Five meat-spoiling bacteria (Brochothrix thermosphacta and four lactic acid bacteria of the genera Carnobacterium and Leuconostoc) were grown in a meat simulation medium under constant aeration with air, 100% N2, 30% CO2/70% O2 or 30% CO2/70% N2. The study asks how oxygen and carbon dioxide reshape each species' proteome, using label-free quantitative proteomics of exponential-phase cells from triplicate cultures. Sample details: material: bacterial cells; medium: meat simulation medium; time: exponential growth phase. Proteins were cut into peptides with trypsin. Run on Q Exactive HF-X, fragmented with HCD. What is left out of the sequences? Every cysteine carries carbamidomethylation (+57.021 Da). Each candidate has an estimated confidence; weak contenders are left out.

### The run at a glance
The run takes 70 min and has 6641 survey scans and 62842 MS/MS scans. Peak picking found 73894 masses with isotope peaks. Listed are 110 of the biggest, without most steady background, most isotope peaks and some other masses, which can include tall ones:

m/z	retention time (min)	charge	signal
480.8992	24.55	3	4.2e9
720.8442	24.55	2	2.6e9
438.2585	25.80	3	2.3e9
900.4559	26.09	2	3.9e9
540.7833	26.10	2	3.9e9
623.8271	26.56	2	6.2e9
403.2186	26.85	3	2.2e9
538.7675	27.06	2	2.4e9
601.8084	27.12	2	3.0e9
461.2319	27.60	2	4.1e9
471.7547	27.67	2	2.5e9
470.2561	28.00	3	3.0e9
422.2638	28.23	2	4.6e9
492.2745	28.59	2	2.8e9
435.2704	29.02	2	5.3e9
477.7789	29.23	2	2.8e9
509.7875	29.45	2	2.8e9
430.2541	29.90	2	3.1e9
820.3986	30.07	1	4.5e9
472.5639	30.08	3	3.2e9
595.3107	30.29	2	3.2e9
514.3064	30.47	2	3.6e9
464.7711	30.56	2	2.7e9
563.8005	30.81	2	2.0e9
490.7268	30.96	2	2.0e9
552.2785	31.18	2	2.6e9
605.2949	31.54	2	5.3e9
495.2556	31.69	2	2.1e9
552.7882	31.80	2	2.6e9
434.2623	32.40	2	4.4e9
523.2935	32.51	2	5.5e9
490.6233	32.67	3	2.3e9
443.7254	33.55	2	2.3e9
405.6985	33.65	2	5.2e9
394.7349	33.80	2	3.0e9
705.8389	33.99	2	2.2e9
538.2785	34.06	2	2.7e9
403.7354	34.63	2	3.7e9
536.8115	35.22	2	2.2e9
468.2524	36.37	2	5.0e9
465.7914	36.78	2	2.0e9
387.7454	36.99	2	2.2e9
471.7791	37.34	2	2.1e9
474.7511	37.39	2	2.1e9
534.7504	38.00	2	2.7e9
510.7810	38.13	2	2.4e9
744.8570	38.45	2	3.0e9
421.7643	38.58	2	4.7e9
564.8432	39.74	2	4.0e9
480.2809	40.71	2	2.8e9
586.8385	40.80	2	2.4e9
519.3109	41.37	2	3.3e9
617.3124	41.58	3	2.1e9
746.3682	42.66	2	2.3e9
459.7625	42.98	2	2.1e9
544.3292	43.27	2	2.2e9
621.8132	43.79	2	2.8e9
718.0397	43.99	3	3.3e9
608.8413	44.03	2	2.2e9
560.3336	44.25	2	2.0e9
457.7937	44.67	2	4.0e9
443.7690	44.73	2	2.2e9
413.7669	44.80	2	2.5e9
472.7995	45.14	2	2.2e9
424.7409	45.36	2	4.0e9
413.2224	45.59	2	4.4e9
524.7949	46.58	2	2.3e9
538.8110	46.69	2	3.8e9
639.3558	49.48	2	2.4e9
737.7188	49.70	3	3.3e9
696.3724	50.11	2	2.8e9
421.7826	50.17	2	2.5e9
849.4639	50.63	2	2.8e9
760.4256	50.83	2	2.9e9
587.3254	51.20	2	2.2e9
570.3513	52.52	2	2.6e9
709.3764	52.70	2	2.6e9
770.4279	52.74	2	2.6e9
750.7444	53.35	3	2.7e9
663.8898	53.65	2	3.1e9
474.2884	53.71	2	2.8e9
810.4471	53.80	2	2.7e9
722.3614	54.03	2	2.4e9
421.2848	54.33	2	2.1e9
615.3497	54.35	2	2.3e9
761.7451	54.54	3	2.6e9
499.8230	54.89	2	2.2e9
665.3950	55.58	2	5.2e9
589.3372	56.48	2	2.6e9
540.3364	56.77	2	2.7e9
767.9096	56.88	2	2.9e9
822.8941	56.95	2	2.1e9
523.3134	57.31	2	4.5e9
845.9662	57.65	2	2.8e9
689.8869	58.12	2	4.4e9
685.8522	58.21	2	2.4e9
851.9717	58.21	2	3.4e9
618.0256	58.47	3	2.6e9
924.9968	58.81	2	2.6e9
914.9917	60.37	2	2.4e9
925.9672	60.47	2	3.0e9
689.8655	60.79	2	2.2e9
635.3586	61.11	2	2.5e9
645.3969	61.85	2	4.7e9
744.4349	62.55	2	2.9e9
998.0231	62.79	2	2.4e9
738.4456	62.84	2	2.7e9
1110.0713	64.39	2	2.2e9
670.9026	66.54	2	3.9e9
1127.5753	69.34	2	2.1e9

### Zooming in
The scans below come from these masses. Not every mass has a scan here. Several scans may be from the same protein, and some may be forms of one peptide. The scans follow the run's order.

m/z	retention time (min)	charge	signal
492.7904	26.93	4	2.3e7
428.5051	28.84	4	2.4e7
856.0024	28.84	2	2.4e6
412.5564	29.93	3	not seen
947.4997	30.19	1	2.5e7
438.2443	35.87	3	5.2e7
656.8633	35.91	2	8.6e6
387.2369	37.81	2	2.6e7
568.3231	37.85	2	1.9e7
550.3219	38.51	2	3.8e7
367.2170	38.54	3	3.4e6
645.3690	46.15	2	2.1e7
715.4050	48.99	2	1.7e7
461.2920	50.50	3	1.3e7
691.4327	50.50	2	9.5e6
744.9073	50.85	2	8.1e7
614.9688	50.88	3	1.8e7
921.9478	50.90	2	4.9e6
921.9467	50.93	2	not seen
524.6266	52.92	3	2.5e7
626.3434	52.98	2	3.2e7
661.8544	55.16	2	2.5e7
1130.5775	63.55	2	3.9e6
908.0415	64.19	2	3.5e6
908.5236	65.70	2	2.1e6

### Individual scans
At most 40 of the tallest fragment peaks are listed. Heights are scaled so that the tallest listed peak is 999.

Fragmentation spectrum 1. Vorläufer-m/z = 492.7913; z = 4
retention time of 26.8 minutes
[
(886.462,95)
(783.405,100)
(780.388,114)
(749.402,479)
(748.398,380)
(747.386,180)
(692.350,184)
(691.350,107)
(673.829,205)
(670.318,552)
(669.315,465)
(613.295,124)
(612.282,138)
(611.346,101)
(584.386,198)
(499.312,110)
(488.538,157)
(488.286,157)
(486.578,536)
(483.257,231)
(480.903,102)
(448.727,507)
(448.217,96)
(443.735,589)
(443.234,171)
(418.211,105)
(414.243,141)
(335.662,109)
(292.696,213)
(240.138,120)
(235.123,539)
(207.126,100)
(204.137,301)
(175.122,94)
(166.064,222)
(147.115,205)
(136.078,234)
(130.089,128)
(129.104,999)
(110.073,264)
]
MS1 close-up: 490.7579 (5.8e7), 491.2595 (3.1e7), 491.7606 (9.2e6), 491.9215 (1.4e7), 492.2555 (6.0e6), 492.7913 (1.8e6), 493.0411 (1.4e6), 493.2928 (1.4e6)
Identified fragments: 147.12 -> y1 +K | 584.39 -> y6 | 292.70 -> y6^2 | 499.31 -> y10^2 | 130.09 -> y1-NH3 | 240.14 -> b2-H2O | 488.29 -> precursor-H2O^4 | 488.54 -> precursor-H2O^4 13C
Proposed sequence: EKNTEQLKPSTKPAAVVK (prob. 0.60); or something else (prob. 0.40)

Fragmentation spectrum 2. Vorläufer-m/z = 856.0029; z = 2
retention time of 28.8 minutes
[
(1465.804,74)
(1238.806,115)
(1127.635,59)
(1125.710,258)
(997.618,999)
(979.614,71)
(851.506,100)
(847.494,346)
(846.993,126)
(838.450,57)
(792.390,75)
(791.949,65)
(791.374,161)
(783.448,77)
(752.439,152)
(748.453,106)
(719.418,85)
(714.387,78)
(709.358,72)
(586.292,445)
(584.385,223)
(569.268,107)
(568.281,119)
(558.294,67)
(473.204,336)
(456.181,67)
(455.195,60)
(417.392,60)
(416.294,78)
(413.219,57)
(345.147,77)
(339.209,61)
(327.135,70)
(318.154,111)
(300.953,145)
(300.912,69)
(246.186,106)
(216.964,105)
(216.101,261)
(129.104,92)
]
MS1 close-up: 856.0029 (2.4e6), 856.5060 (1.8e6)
Identified fragments: 246.19 -> y2 +VK | 416.29 -> y4 +AV | 584.39 -> y6 +PA | 997.62 -> y10 | 1125.71 -> y11 +K | 1238.81 -> y12 +L | 748.45 -> y14^2 +EQ | 216.10 -> b2 +NT | 345.15 -> b3 +E | 473.20 -> b4 +Q | 586.29 -> b5 +L | 714.39 -> b6 +K | 1127.64 -> b10 | 1465.80 -> b14 | 129.10 -> y1-H2O | 979.61 -> y10-H2O | 327.14 -> b3-H2O | 455.20 -> b4-H2O | 456.18 -> b4-NH3 | 568.28 -> b5-H2O | 569.27 -> b5-NH3 | 558.29 -> a5 | 846.99 -> precursor-H2O^2 | 847.49 -> precursor-NH3^2 | 339.21 -> int. PAAV
Proposed sequence: NTEQLKPSTKPAAVVK (prob. 0.99)

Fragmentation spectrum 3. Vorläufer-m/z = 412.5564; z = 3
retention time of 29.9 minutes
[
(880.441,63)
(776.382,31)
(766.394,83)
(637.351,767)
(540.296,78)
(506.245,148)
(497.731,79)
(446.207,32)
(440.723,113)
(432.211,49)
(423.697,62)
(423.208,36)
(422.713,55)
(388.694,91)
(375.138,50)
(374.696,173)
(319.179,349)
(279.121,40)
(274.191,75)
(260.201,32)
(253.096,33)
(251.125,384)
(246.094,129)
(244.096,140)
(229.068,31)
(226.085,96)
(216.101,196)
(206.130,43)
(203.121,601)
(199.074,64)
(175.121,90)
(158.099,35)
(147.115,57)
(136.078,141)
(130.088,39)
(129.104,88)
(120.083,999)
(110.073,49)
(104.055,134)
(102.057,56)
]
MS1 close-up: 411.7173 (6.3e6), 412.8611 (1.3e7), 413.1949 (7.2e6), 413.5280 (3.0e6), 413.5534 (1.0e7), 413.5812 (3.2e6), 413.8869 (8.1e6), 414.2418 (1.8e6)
Identified fragments: 147.12 -> y1 +K | 130.09 -> y1-NH3 | 110.07 -> immonium H
Proposed sequence: AHEHSVSLLDK (prob. 0.30); or something else (prob. 0.70)

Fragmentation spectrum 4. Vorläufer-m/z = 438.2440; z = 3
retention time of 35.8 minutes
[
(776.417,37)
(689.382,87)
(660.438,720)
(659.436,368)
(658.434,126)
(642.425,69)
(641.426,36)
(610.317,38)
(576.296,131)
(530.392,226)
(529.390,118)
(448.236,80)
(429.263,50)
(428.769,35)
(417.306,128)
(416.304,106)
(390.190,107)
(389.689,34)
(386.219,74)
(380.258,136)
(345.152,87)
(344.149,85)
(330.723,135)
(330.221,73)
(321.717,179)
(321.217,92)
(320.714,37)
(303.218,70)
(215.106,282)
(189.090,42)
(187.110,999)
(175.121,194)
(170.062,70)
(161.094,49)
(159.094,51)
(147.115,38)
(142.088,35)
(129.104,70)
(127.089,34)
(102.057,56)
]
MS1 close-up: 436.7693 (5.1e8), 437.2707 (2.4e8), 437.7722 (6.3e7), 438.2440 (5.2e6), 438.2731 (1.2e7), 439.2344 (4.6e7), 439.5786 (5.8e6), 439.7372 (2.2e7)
Identified fragments: 175.12 -> y1 +R | 386.22 -> y3 +PN
Proposed sequence: VLHAYIETPNR (prob. 0.60); or something else (prob. 0.40)

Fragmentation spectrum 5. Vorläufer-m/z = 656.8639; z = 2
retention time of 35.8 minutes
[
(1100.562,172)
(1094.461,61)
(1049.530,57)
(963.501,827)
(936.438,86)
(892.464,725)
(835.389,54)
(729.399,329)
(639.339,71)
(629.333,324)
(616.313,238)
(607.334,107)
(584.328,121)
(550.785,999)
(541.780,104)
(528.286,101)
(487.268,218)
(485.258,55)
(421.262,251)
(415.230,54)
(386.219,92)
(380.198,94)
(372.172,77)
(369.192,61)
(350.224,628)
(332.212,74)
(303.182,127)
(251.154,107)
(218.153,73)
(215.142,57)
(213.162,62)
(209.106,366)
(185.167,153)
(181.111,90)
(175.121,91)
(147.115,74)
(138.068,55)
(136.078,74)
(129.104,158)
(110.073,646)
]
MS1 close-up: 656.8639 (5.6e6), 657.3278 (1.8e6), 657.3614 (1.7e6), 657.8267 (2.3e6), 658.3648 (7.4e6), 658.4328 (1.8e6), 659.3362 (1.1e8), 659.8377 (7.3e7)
Identified fragments: 175.12 -> y1 +R | 386.22 -> y3 +PN | 487.27 -> y4 +T | 616.31 -> y5 +E | 729.40 -> y6 +I | 892.46 -> y7 +Y | 963.50 -> y8 +A | 1100.56 -> y9 +H | 550.79 -> y9^2 | 607.33 -> y10^2 +L | 213.16 -> b2 +VL | 350.22 -> b3 +H | 421.26 -> b4 +A | 584.33 -> b5 +Y | 369.19 -> y3-NH3 | 541.78 -> y9-H2O^2 | 332.21 -> b3-H2O | 185.17 -> a2 | 181.11 -> int. HA-CO | 209.11 -> int. HA | 251.15 -> int. LH | 372.17 -> int. HAY | 485.26 -> int. LHAY | 110.07 -> immonium H | 136.08 -> immonium Y
Proposed sequence: VLHAYIETPNR (prob. 0.99)

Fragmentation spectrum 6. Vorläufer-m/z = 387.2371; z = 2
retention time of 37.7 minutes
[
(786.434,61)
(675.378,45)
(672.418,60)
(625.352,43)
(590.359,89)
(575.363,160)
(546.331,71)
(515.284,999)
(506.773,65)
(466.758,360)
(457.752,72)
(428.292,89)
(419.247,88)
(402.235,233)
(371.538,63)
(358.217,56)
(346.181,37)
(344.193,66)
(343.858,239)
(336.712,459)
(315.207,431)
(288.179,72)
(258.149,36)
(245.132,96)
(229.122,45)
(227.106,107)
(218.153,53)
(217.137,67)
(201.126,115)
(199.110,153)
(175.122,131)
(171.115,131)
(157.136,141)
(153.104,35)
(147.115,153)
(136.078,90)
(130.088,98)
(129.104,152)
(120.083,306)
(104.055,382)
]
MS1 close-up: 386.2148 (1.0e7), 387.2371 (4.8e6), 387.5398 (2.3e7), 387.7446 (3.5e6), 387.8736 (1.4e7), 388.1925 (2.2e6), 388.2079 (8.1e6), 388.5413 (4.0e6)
Identified fragments: 147.12 -> y1 +K | 218.15 -> y2 +A | 315.21 -> y3 +P | 428.29 -> y4 +I | 575.36 -> y5 +F | 672.42 -> y6 +P | 336.71 -> y6^2 | 199.11 -> b2 +TP | 346.18 -> b3 +F | 129.10 -> y1-H2O | 130.09 -> y1-NH3 | 201.13 -> y2-NH3 | 171.12 -> a2 | 358.22 -> int. PFI | 120.08 -> immonium F
Proposed sequence: TPFIPAK (prob. 0.99)

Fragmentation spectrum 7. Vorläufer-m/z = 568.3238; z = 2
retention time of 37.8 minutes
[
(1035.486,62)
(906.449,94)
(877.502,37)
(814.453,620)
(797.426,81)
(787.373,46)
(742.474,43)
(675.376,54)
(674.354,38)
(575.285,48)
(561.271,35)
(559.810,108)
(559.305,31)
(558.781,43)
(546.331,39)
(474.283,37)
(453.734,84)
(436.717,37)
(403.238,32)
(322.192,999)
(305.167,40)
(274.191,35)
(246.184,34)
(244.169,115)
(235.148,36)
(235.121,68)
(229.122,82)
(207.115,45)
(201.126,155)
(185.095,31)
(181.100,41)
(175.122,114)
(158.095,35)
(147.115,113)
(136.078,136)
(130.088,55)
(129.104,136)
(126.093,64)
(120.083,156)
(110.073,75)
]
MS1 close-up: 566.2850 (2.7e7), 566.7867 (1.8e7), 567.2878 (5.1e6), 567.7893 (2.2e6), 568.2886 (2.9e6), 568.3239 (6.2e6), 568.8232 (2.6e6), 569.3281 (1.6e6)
Identified fragments: 175.12 -> y1 +R | 322.19 -> y2 +F | 814.45 -> b7 | 158.10 -> y1-NH3 | 797.43 -> b7-NH3 | 559.31 -> precursor-H2O^2 | 559.81 -> precursor-NH3^2 | 120.08 -> immonium F
Proposed sequence: RLTQISDFR (prob. 0.80); or something else (prob. 0.20)

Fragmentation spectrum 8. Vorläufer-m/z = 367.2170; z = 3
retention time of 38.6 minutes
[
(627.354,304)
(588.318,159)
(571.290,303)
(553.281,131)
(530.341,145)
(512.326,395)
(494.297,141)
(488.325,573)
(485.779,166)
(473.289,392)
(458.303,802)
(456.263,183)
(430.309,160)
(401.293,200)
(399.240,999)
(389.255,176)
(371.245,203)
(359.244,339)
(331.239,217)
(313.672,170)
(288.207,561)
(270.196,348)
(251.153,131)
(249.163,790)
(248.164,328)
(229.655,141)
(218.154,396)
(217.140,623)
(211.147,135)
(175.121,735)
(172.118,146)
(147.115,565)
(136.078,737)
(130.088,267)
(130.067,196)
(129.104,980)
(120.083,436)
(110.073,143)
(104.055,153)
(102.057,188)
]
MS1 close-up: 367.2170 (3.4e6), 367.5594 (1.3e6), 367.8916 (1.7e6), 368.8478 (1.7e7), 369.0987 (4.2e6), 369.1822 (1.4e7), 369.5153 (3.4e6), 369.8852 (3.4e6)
Identified fragments: 175.12 -> y1 +R | 288.21 -> y2 +I | 359.24 -> y3 +A | 473.29 -> y4 +N | 588.32 -> y5 +D | 270.20 -> b2 +RL | 399.24 -> b3 +E | 512.33 -> b4 +L | 627.35 -> b5 +D | 456.26 -> y4-NH3 | 571.29 -> y5-NH3 | 371.25 -> a3 | 102.06 -> immonium E
Proposed sequence: RLELDNAIR (prob. 0.99)

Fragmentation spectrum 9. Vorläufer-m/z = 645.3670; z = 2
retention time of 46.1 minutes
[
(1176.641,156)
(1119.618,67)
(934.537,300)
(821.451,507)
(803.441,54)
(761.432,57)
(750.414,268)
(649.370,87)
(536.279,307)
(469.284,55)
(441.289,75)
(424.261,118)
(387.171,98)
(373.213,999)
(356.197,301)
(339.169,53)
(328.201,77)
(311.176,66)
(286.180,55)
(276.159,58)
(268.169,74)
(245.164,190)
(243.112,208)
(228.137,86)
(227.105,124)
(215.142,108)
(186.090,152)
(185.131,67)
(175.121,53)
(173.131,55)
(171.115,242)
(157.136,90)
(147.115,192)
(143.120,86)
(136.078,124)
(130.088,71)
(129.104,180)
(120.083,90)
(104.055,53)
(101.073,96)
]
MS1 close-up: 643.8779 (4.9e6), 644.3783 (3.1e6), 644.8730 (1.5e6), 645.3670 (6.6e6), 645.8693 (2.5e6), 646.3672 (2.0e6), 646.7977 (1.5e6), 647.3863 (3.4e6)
Identified fragments: 147.12 -> y1 +K | 276.16 -> y2 +E | 373.21 -> y3 +P | 536.28 -> y4 +Y | 649.37 -> y5 +L | 750.41 -> y6 +T | 821.45 -> y7 +A | 934.54 -> y8 +L | 1119.62 -> y10 +GQ | 1176.64 -> y11 +G | 171.12 -> b2 +LG | 228.14 -> b3 +G | 356.20 -> b4 +Q | 469.28 -> b5 +L | 129.10 -> y1-H2O | 130.09 -> y1-NH3 | 803.44 -> y7-H2O | 339.17 -> b4-NH3 | 143.12 -> a2 | 328.20 -> a4 | 441.29 -> a5 | 157.14 -> int. LA-CO | 185.13 -> int. LA | 186.09 -> int. GQ | 215.14 -> int. TL | 227.11 -> int. PE | 243.11 -> int. GGQ | 268.17 -> int. LAT-H2O | 286.18 -> int. LAT | 101.07 -> immonium Q | 136.08 -> immonium Y
Proposed sequence: LGGQLATLYPEK (prob. 0.99)

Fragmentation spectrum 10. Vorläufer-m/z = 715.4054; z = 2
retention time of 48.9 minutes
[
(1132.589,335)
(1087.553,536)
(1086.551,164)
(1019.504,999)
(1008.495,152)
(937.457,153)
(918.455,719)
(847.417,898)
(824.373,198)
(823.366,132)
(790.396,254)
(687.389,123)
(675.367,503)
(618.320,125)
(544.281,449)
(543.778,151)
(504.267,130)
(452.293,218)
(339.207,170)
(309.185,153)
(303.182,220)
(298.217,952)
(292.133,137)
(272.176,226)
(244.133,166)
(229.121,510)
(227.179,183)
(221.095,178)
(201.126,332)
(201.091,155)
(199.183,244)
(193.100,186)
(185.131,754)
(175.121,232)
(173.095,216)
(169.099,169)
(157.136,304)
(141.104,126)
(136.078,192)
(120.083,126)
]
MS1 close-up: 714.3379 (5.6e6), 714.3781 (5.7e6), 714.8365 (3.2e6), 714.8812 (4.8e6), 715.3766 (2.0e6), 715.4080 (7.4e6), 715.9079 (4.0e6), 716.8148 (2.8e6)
Identified fragments: 175.12 -> y1 +R | 272.18 -> y2 +P | 675.37 -> y6 | 790.40 -> y7 +N(deam) | 847.42 -> y8 +G | 918.46 -> y9 +A | 1019.50 -> y10 +T | 1132.59 -> y11 +I | 185.13 -> b2 +AI | 298.22 -> b3 +I | 157.14 -> a2 | 173.10 -> int. TA | 199.18 -> int. II-CO | 227.18 -> int. II | 120.08 -> immonium F
Proposed sequence: AIIITAGN(deam)GAFQPR (prob. 0.99)

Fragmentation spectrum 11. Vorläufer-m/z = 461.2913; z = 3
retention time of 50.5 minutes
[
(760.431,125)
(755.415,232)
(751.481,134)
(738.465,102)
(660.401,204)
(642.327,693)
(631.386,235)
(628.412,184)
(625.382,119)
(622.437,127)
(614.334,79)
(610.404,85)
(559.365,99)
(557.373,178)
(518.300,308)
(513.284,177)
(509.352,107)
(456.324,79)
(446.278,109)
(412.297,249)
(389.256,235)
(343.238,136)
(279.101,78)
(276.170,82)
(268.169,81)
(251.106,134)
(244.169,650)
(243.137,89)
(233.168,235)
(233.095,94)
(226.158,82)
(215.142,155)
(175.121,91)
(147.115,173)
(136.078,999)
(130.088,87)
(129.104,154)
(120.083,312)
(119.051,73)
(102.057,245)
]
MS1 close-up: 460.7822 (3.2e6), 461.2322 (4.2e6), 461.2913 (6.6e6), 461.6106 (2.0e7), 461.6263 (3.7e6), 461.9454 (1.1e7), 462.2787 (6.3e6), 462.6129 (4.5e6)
Identified fragments: 175.12 -> y1 +R | 276.17 -> y2 +T | 389.26 -> y3 +L | 518.30 -> y4 +E | 631.39 -> y5 +L | 760.43 -> y6 +E | 412.30 -> b4 | 509.35 -> b5 +P | 622.44 -> b6 +L | 751.48 -> b7 +E | 102.06 -> immonium E
Proposed sequence: KVIAPLELELTR (prob. 0.99)
Probably mixed in: NRIEELATLVPK/3 at m/z 461.61, with 147.12 -> y1 | 244.17 -> y2 | 343.24 -> y3 | 456.32 -> y4 | 513.28 -> b4 | 557.37 -> y5 | 628.41 -> y6 | 642.33 -> b5 | 755.42 -> b6

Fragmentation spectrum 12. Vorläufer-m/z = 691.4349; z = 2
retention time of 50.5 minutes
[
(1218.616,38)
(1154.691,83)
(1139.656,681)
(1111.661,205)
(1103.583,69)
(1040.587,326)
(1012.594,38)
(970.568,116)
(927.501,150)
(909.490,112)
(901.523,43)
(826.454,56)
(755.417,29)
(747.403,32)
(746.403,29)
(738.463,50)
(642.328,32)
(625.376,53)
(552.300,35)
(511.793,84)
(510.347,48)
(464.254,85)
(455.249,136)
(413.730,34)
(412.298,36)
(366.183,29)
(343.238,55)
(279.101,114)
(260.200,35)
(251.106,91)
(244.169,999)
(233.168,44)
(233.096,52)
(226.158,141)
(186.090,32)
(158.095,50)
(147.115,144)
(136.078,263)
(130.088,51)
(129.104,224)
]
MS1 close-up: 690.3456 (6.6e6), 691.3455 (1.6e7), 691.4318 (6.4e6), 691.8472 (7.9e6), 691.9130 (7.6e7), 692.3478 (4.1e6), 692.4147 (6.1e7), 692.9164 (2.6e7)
Identified fragments: 970.57 -> y8 | 1154.69 -> y10 +IA | 412.30 -> b4 | 158.10 -> y1-NH3
Proposed sequence: KVIAPLELELTR (prob. 0.60); or something else (prob. 0.40)

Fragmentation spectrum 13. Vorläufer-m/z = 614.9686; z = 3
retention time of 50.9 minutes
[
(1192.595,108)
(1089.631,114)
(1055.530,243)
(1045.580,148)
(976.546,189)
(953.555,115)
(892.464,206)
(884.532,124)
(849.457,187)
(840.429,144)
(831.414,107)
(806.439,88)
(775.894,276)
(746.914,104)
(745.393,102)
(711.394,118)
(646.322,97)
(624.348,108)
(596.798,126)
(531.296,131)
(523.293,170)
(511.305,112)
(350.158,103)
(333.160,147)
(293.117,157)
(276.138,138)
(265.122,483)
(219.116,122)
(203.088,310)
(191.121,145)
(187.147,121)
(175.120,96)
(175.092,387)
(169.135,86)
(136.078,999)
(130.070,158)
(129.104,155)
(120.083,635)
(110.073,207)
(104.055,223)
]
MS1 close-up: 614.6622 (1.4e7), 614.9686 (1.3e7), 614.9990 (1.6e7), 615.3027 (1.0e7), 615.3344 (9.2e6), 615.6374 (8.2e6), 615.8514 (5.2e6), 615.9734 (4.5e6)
Identified fragments: 175.12 -> y1 +R | 531.30 -> y4 +NLE | 646.32 -> y5 +D | 745.39 -> y6 +V | 892.46 -> y7 +F | 1055.53 -> y8 +Y | 1192.60 -> y9 +H | 596.80 -> y9^2 | 775.89 -> y13^2 | 293.12 -> b2 +YE | 831.41 -> y14-H2O^2 | 265.12 -> a2 | 110.07 -> immonium H | 120.08 -> immonium F | 136.08 -> immonium Y
Proposed sequence: YEGTSLHYFVDNLER (prob. 0.99)

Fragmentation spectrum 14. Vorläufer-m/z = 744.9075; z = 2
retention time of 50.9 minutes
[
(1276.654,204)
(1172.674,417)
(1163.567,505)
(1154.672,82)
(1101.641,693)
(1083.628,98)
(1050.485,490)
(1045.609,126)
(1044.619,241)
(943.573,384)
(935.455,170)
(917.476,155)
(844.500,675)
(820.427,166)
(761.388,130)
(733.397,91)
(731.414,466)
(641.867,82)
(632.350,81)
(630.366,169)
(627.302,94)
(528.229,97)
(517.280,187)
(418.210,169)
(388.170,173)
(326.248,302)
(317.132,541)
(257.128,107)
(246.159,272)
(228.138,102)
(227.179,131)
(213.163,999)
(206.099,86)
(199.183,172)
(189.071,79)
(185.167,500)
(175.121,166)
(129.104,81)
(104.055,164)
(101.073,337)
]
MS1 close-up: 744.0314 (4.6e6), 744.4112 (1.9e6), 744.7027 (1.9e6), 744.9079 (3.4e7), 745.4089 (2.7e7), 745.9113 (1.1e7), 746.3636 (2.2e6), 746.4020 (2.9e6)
Identified fragments: 175.12 -> y1 +R | 418.21 -> y3 +NE | 517.28 -> y4 +V | 630.37 -> y5 +L | 731.41 -> y6 +T | 844.50 -> y7 +L | 943.57 -> y8 +V | 1044.62 -> y9 +T | 1101.64 -> y10 +G | 1172.67 -> y11 +A | 189.07 -> b2 +MG | 317.13 -> b3 +Q | 388.17 -> b4 +A | 1083.63 -> y10-H2O | 1154.67 -> y11-H2O | 641.87 -> y12-H2O^2 | 528.23 -> b6-H2O | 627.30 -> b7-H2O | 185.17 -> int. VL-CO | 213.16 -> int. VL | 257.13 -> int. GQA | 101.07 -> immonium Q | 104.06 -> immonium M
Proposed sequence: MGQAGTVLTLVNER (prob. 0.99)

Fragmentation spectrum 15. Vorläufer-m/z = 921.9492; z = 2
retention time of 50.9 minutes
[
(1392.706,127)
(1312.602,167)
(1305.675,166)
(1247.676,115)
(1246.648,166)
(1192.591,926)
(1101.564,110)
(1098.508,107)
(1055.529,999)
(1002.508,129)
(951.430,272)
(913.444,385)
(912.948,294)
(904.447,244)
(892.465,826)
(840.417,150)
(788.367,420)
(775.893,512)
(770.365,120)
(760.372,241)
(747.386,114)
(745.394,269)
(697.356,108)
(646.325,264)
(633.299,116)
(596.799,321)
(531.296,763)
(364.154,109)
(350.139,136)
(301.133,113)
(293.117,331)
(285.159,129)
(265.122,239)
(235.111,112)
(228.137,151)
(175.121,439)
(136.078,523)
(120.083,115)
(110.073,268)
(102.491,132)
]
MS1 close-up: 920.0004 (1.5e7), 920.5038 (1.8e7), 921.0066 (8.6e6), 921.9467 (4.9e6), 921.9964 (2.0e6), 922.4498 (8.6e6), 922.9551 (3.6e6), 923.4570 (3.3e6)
Same neutral mass as scan 13, in a different charge state and at about the same time. Shared peaks include that scan's y4, y5, y6, y7, y8, y9, y9^2 and y13^2.
Identified fragments: 175.12 -> y1 +R | 531.30 -> y4 +NLE | 646.33 -> y5 +D | 745.39 -> y6 +V | 892.47 -> y7 +F | 1055.53 -> y8 +Y | 1192.59 -> y9 +H | 596.80 -> y9^2 | 1305.68 -> y10 +L | 1392.71 -> y11 +S | 747.39 -> y12^2 +T | 775.89 -> y13^2 +G | 840.42 -> y14^2 +E | 293.12 -> b2 +YE | 350.14 -> b3 +G | 788.37 -> b7 | 951.43 -> b8 +Y | 1098.51 -> b9 +F | 1312.60 -> b11 +VD | 770.37 -> b13^2 +NL | 633.30 -> b6-H2O | 265.12 -> a2 | 760.37 -> a7 | 912.95 -> precursor-H2O^2 | 913.44 -> precursor-NH3^2 | 228.14 -> int. NL | 301.13 -> int. HY | 110.07 -> immonium H | 120.08 -> immonium F | 136.08 -> immonium Y
Proposed sequence: YEGTSLHYFVDNLER (prob. 0.99)

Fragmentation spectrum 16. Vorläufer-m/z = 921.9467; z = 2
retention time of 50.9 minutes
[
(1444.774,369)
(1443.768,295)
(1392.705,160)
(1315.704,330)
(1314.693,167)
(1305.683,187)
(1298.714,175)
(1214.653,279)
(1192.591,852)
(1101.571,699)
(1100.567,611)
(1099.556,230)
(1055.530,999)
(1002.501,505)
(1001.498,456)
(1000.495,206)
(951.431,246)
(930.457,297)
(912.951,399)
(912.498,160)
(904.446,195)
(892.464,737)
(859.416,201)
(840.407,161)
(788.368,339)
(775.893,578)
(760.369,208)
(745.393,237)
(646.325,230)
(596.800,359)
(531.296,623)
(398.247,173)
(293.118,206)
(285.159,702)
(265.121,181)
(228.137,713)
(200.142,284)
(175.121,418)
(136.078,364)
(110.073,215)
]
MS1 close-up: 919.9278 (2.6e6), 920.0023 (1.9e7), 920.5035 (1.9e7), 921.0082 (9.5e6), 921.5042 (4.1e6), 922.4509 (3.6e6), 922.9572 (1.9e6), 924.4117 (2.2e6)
The same precursor as scan 15 and at about the same time. Shared peaks include that scan's y6, y7, y8, y9, y9^2, y10, y11 and y13^2.
Identified fragments: 175.12 -> y1 +R | 531.30 -> y4 +NLE | 646.33 -> y5 +D | 745.39 -> y6 +V | 892.46 -> y7 +F | 1055.53 -> y8 +Y | 1192.59 -> y9 +H | 596.80 -> y9^2 | 1305.68 -> y10 +L | 1392.71 -> y11 +S | 775.89 -> y13^2 +GT | 293.12 -> b2 +YE | 788.37 -> b7 | 951.43 -> b8 +Y | 265.12 -> a2 | 760.37 -> a7 | 912.95 -> precursor-H2O^2 | 200.14 -> int. NL-CO | 228.14 -> int. NL | 110.07 -> immonium H | 136.08 -> immonium Y
Proposed sequence: YEGTSLHYFVDNLER (prob. 0.99)

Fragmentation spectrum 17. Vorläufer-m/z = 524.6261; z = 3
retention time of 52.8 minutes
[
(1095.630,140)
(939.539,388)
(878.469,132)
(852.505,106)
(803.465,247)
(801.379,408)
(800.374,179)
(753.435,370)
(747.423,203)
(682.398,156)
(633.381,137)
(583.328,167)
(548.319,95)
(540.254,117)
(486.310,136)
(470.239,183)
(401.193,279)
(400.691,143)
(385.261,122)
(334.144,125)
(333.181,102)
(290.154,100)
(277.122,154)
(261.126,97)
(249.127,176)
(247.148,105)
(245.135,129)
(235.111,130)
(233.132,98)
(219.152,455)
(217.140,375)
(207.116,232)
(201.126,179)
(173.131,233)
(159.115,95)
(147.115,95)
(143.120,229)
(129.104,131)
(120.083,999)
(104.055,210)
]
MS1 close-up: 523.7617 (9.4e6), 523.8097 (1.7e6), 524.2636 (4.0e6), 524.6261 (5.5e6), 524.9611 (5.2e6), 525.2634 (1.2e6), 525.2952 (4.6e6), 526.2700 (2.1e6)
Identified fragments: 147.12 -> y1 +K | 333.18 -> y3 +GE | 470.24 -> y4 +H | 583.33 -> y5 +L | 682.40 -> y6 +V | 753.44 -> y7 +A | 852.51 -> y8 +V | 939.54 -> y9 +S | 1095.63 -> y11 +GV | 548.32 -> y11^2 | 201.13 -> b2 +LS | 129.10 -> y1-H2O | 173.13 -> a2 | 334.14 -> int. FEG | 120.08 -> immonium F
Proposed sequence: LSFEGVSVAVLHGEK (prob. 0.99)
Probably mixed in: GIMNFTPLR/2 at m/z 524.79, with 385.26 -> y3 | 486.31 -> y4 | 633.38 -> y5 | 747.42 -> y6 | 878.47 -> y7

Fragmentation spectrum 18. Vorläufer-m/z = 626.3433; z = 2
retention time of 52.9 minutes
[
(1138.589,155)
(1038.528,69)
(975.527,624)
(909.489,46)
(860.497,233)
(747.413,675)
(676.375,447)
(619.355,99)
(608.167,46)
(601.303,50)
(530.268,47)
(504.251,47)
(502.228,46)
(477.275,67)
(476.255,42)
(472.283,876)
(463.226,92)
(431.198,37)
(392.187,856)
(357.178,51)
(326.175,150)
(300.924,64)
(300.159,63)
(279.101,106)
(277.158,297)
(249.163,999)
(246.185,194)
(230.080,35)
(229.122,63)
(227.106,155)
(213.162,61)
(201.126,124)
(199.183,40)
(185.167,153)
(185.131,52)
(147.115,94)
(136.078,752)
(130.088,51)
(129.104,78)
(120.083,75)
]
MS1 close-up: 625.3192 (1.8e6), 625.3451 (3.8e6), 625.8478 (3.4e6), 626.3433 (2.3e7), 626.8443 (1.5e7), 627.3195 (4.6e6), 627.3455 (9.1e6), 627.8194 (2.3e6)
Identified fragments: 147.12 -> y1 +K | 246.19 -> y2 +V | 472.28 -> y4 +PE | 619.36 -> y5 +F | 676.38 -> y6 +G | 747.41 -> y7 +A | 860.50 -> y8 +I | 975.53 -> y9 +D | 1138.59 -> y10 +Y | 277.16 -> b2 +IY | 392.19 -> b3 +D | 129.10 -> y1-H2O | 130.09 -> y1-NH3 | 249.16 -> a2 | 185.13 -> int. IA | 201.13 -> int. DI-CO | 227.11 -> int. PE | 229.12 -> int. DI | 279.10 -> int. YD | 300.16 -> int. DIA | 326.18 -> int. PEV | 431.20 -> int. GFPE | 463.23 -> int. YDIA | 120.08 -> immonium F | 136.08 -> immonium Y
Proposed sequence: IYDIAGFPEVK (prob. 0.99)

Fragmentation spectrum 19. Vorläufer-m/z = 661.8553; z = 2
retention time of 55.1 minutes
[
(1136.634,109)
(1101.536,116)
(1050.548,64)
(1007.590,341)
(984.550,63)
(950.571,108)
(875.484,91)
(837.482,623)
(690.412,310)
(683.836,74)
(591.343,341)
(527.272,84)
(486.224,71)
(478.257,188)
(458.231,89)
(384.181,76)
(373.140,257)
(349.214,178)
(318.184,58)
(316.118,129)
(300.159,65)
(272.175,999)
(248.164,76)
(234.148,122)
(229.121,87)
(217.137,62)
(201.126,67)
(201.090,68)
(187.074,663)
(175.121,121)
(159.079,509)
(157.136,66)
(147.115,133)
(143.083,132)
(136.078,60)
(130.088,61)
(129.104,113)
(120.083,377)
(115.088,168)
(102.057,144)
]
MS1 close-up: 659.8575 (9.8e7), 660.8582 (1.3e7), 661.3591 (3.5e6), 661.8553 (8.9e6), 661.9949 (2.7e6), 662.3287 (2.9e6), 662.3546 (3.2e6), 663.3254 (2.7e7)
Identified fragments: 147.12 -> y1 +K | 248.16 -> y2 +T | 349.21 -> y3 +T | 478.26 -> y4 +E | 591.34 -> y5 +L | 690.41 -> y6 +V | 837.48 -> y7 +F | 950.57 -> y8 +L | 1007.59 -> y9 +G | 1136.63 -> y10 +E | 187.07 -> b2 +DA | 316.12 -> b3 +E | 373.14 -> b4 +G | 486.22 -> b5 +L | 129.10 -> y1-H2O | 130.09 -> y1-NH3 | 159.08 -> a2 | 458.23 -> a5 | 201.09 -> int. AE | 300.16 -> int. EGL | 318.18 -> int. GLF | 102.06 -> immonium E | 120.08 -> immonium F
Proposed sequence: DAEGLFVLETTK (prob. 0.99)

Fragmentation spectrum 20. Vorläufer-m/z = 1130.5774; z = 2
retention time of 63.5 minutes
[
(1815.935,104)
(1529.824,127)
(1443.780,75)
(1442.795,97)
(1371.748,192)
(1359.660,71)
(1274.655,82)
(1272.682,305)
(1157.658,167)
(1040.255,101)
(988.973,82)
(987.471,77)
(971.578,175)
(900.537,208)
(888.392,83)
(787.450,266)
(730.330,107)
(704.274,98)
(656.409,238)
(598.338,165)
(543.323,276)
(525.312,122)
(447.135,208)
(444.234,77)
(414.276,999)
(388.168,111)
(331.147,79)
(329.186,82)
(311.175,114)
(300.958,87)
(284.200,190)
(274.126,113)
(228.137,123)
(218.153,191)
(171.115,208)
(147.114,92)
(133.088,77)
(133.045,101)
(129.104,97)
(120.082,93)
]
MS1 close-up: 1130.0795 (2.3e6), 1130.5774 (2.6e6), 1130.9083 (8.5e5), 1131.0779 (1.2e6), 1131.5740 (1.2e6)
Identified fragments: 147.11 -> y1 +K | 218.15 -> y2 +A | 414.28 -> y4 +PV | 543.32 -> y5 +E | 656.41 -> y6 +L | 787.45 -> y7 +M | 900.54 -> y8 +L | 971.58 -> y9 +A | 1157.66 -> y10 +W | 1272.68 -> y11 +D | 1371.75 -> y12 +V | 1442.80 -> y13 +A | 1529.82 -> y14 +S | 1815.94 -> y18 | 171.12 -> b2 +VA | 284.20 -> b3 +I | 444.23 -> b4 +C | 730.33 -> b8 | 888.39 -> b10 +SA | 987.47 -> b11 +V | 129.10 -> y1-H2O | 525.31 -> y5-H2O | 274.13 -> int. IC | 331.15 -> int. ICG | 388.17 -> int. ICGG | 133.05 -> immonium C(cam)
Proposed sequence: VAICGGGDSAVDWALMLEPVAK at M+1 (prob. 0.99)

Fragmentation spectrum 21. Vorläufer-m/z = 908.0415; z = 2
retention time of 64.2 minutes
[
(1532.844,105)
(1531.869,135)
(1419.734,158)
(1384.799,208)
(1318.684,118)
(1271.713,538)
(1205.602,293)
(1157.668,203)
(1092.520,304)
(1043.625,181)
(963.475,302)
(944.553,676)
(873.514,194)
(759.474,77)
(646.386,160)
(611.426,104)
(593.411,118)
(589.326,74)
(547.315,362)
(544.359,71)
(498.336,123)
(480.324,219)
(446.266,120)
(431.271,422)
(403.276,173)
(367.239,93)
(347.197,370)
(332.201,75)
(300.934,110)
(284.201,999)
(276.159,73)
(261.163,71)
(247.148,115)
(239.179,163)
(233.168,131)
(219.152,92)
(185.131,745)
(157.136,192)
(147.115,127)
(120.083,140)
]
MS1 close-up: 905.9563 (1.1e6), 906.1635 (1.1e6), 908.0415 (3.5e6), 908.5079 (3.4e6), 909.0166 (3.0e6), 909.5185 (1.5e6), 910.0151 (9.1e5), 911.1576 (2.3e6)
Identified fragments: 147.12 -> y1 +K | 276.16 -> y2 +E | 347.20 -> y3 +A | 446.27 -> y4 +V | 547.32 -> y5 +T | 646.39 -> y6 +V | 759.47 -> y7 +L | 873.51 -> y8 +N | 944.55 -> y9 +A | 1043.63 -> y10 +V | 1157.67 -> y11 +N | 1271.71 -> y12 +N | 1384.80 -> y13 +I | 1531.87 -> y14 +F | 185.13 -> b2 +AL | 284.20 -> b3 +V | 431.27 -> b4 +F | 544.36 -> b5 +I | 157.14 -> a2 | 403.28 -> a4 | 219.15 -> int. VF-CO | 233.17 -> int. FI-CO | 247.15 -> int. VF | 261.16 -> int. FI | 120.08 -> immonium F
Proposed sequence: ALVFINNVANLVTVAEK (prob. 0.90)
Probably mixed in: IAVLTLIEGTTDEEIAK/2 at m/z 908.52, with 498.34 -> b5 | 589.33 -> y5 | 963.48 -> y9 | 1092.52 -> y10 | 1205.60 -> y11 | 1318.68 -> y12 | 1419.73 -> y13

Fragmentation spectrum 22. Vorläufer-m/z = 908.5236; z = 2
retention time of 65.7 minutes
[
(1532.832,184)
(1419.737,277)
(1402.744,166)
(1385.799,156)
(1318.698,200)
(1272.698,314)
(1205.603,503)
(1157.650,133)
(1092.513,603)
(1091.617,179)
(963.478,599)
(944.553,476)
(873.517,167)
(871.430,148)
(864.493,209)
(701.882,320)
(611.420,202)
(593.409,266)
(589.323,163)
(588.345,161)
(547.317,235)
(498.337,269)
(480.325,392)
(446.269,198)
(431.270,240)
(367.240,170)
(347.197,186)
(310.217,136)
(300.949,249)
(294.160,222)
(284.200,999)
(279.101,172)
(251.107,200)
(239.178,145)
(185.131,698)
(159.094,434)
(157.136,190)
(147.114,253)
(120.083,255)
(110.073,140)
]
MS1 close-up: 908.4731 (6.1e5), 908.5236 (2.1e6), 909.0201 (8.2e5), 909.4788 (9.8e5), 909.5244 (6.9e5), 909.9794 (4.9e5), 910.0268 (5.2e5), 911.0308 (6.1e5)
Compared with scan 21, the neutral mass is about 0.96 Da heavier. The peaks in common include that scan's b3, b4, y1, y3, y4, y5, y8 and y9. Moved by the same mass: that scan's y12 to 1272.70.
Identified fragments: 147.11 -> y1 +K | 347.20 -> y3 +AE | 446.27 -> y4 +V | 547.32 -> y5 +T | 873.52 -> y8 +NLV | 944.55 -> y9 +A | 1272.70 -> y12 +N(deam)NV | 185.13 -> b2 +AL | 284.20 -> b3 +V | 431.27 -> b4 +F | 864.49 -> y16-NH3^2 | 157.14 -> a2 | 120.08 -> immonium F
Proposed sequence: ALVFIN(deam)NVANLVTVAEK (prob. 0.95)

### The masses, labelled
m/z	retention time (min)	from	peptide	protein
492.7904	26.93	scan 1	EKNTEQLKPSTKPAAVVK (uncertain)	DEAD/DEAH box helicase (A0AAW9K1C6), if the peptide is right
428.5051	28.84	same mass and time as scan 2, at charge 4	NTEQLKPSTKPAAVVK	DEAD/DEAH box helicase (A0AAW9K1C6)
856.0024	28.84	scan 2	NTEQLKPSTKPAAVVK	DEAD/DEAH box helicase (A0AAW9K1C6)
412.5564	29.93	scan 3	AHEHSVSLLDK (only a guess)	Ferredoxin--NADP reductase (A0AAW9JNY8), if the peptide is right
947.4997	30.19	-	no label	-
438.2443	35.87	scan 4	VLHAYIETPNR (uncertain)	DEAD/DEAH box helicase (A0AAW9K1C6), if the peptide is right
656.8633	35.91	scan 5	VLHAYIETPNR	DEAD/DEAH box helicase (A0AAW9K1C6)
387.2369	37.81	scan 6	TPFIPAK	Ferredoxin--NADP reductase (A0AAW9JNY8)
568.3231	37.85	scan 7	RLTQISDFR (uncertain)	DEAD/DEAH box helicase (A0AAW9K1C6), if the peptide is right
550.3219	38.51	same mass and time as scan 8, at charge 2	RLELDNAIR	Ferredoxin--NADP reductase (A0AAW9JNY8)
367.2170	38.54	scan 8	RLELDNAIR	Ferredoxin--NADP reductase (A0AAW9JNY8)
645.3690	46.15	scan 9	LGGQLATLYPEK	Ferredoxin--NADP reductase (A0AAW9JNY8)
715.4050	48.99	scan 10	AIIITAGN(deam)GAFQPR	Ferredoxin--NADP reductase (A0AAW9JNY8)
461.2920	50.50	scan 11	KVIAPLELELTR	DEAD/DEAH box helicase (A0AAW9K1C6)
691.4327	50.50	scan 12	KVIAPLELELTR (uncertain)	DEAD/DEAH box helicase (A0AAW9K1C6), if the peptide is right
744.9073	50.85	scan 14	MGQAGTVLTLVNER	DEAD/DEAH box helicase (A0AAW9K1C6)
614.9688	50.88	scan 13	YEGTSLHYFVDNLER	Ferredoxin--NADP reductase (A0AAW9JNY8)
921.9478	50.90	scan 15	YEGTSLHYFVDNLER	Ferredoxin--NADP reductase (A0AAW9JNY8)
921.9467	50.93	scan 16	YEGTSLHYFVDNLER	Ferredoxin--NADP reductase (A0AAW9JNY8)
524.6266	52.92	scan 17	LSFEGVSVAVLHGEK	DEAD/DEAH box helicase (A0AAW9K1C6)
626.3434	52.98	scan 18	IYDIAGFPEVK	Ferredoxin--NADP reductase (A0AAW9JNY8)
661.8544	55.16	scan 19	DAEGLFVLETTK	Ferredoxin--NADP reductase (A0AAW9JNY8)
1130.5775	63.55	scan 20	VAICGGGDSAVDWALMLEPVAK at M+1	Ferredoxin--NADP reductase (A0AAW9JNY8)
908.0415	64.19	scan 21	ALVFINNVANLVTVAEK	DEAD/DEAH box helicase (A0AAW9K1C6)
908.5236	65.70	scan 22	ALVFIN(deam)NVANLVTVAEK	DEAD/DEAH box helicase (A0AAW9K1C6)

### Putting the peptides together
- Scans 2, 5, 11, 14, 17, 21 and 22: 6 peptides of DEAD/DEAH box helicase (RAK27_08325, A0AAW9K1C6). These scans cover residues 209-219, 236-267, 327-340, 347-358 and 394-409 of its 429 residues. Scans 1, 4, 7 and 12 may belong here too.
- Scans 6, 8, 9, 10, 13, 15, 16, 18, 19 and 20: 8 peptides of Ferredoxin--NADP reductase (RAK27_00045, A0AAW9JNY8). These scans cover residues 42-53, 55-65, 96-107, 114-151, 157-178 and 208-214 of its 330 residues. Scan 3 may belong here too.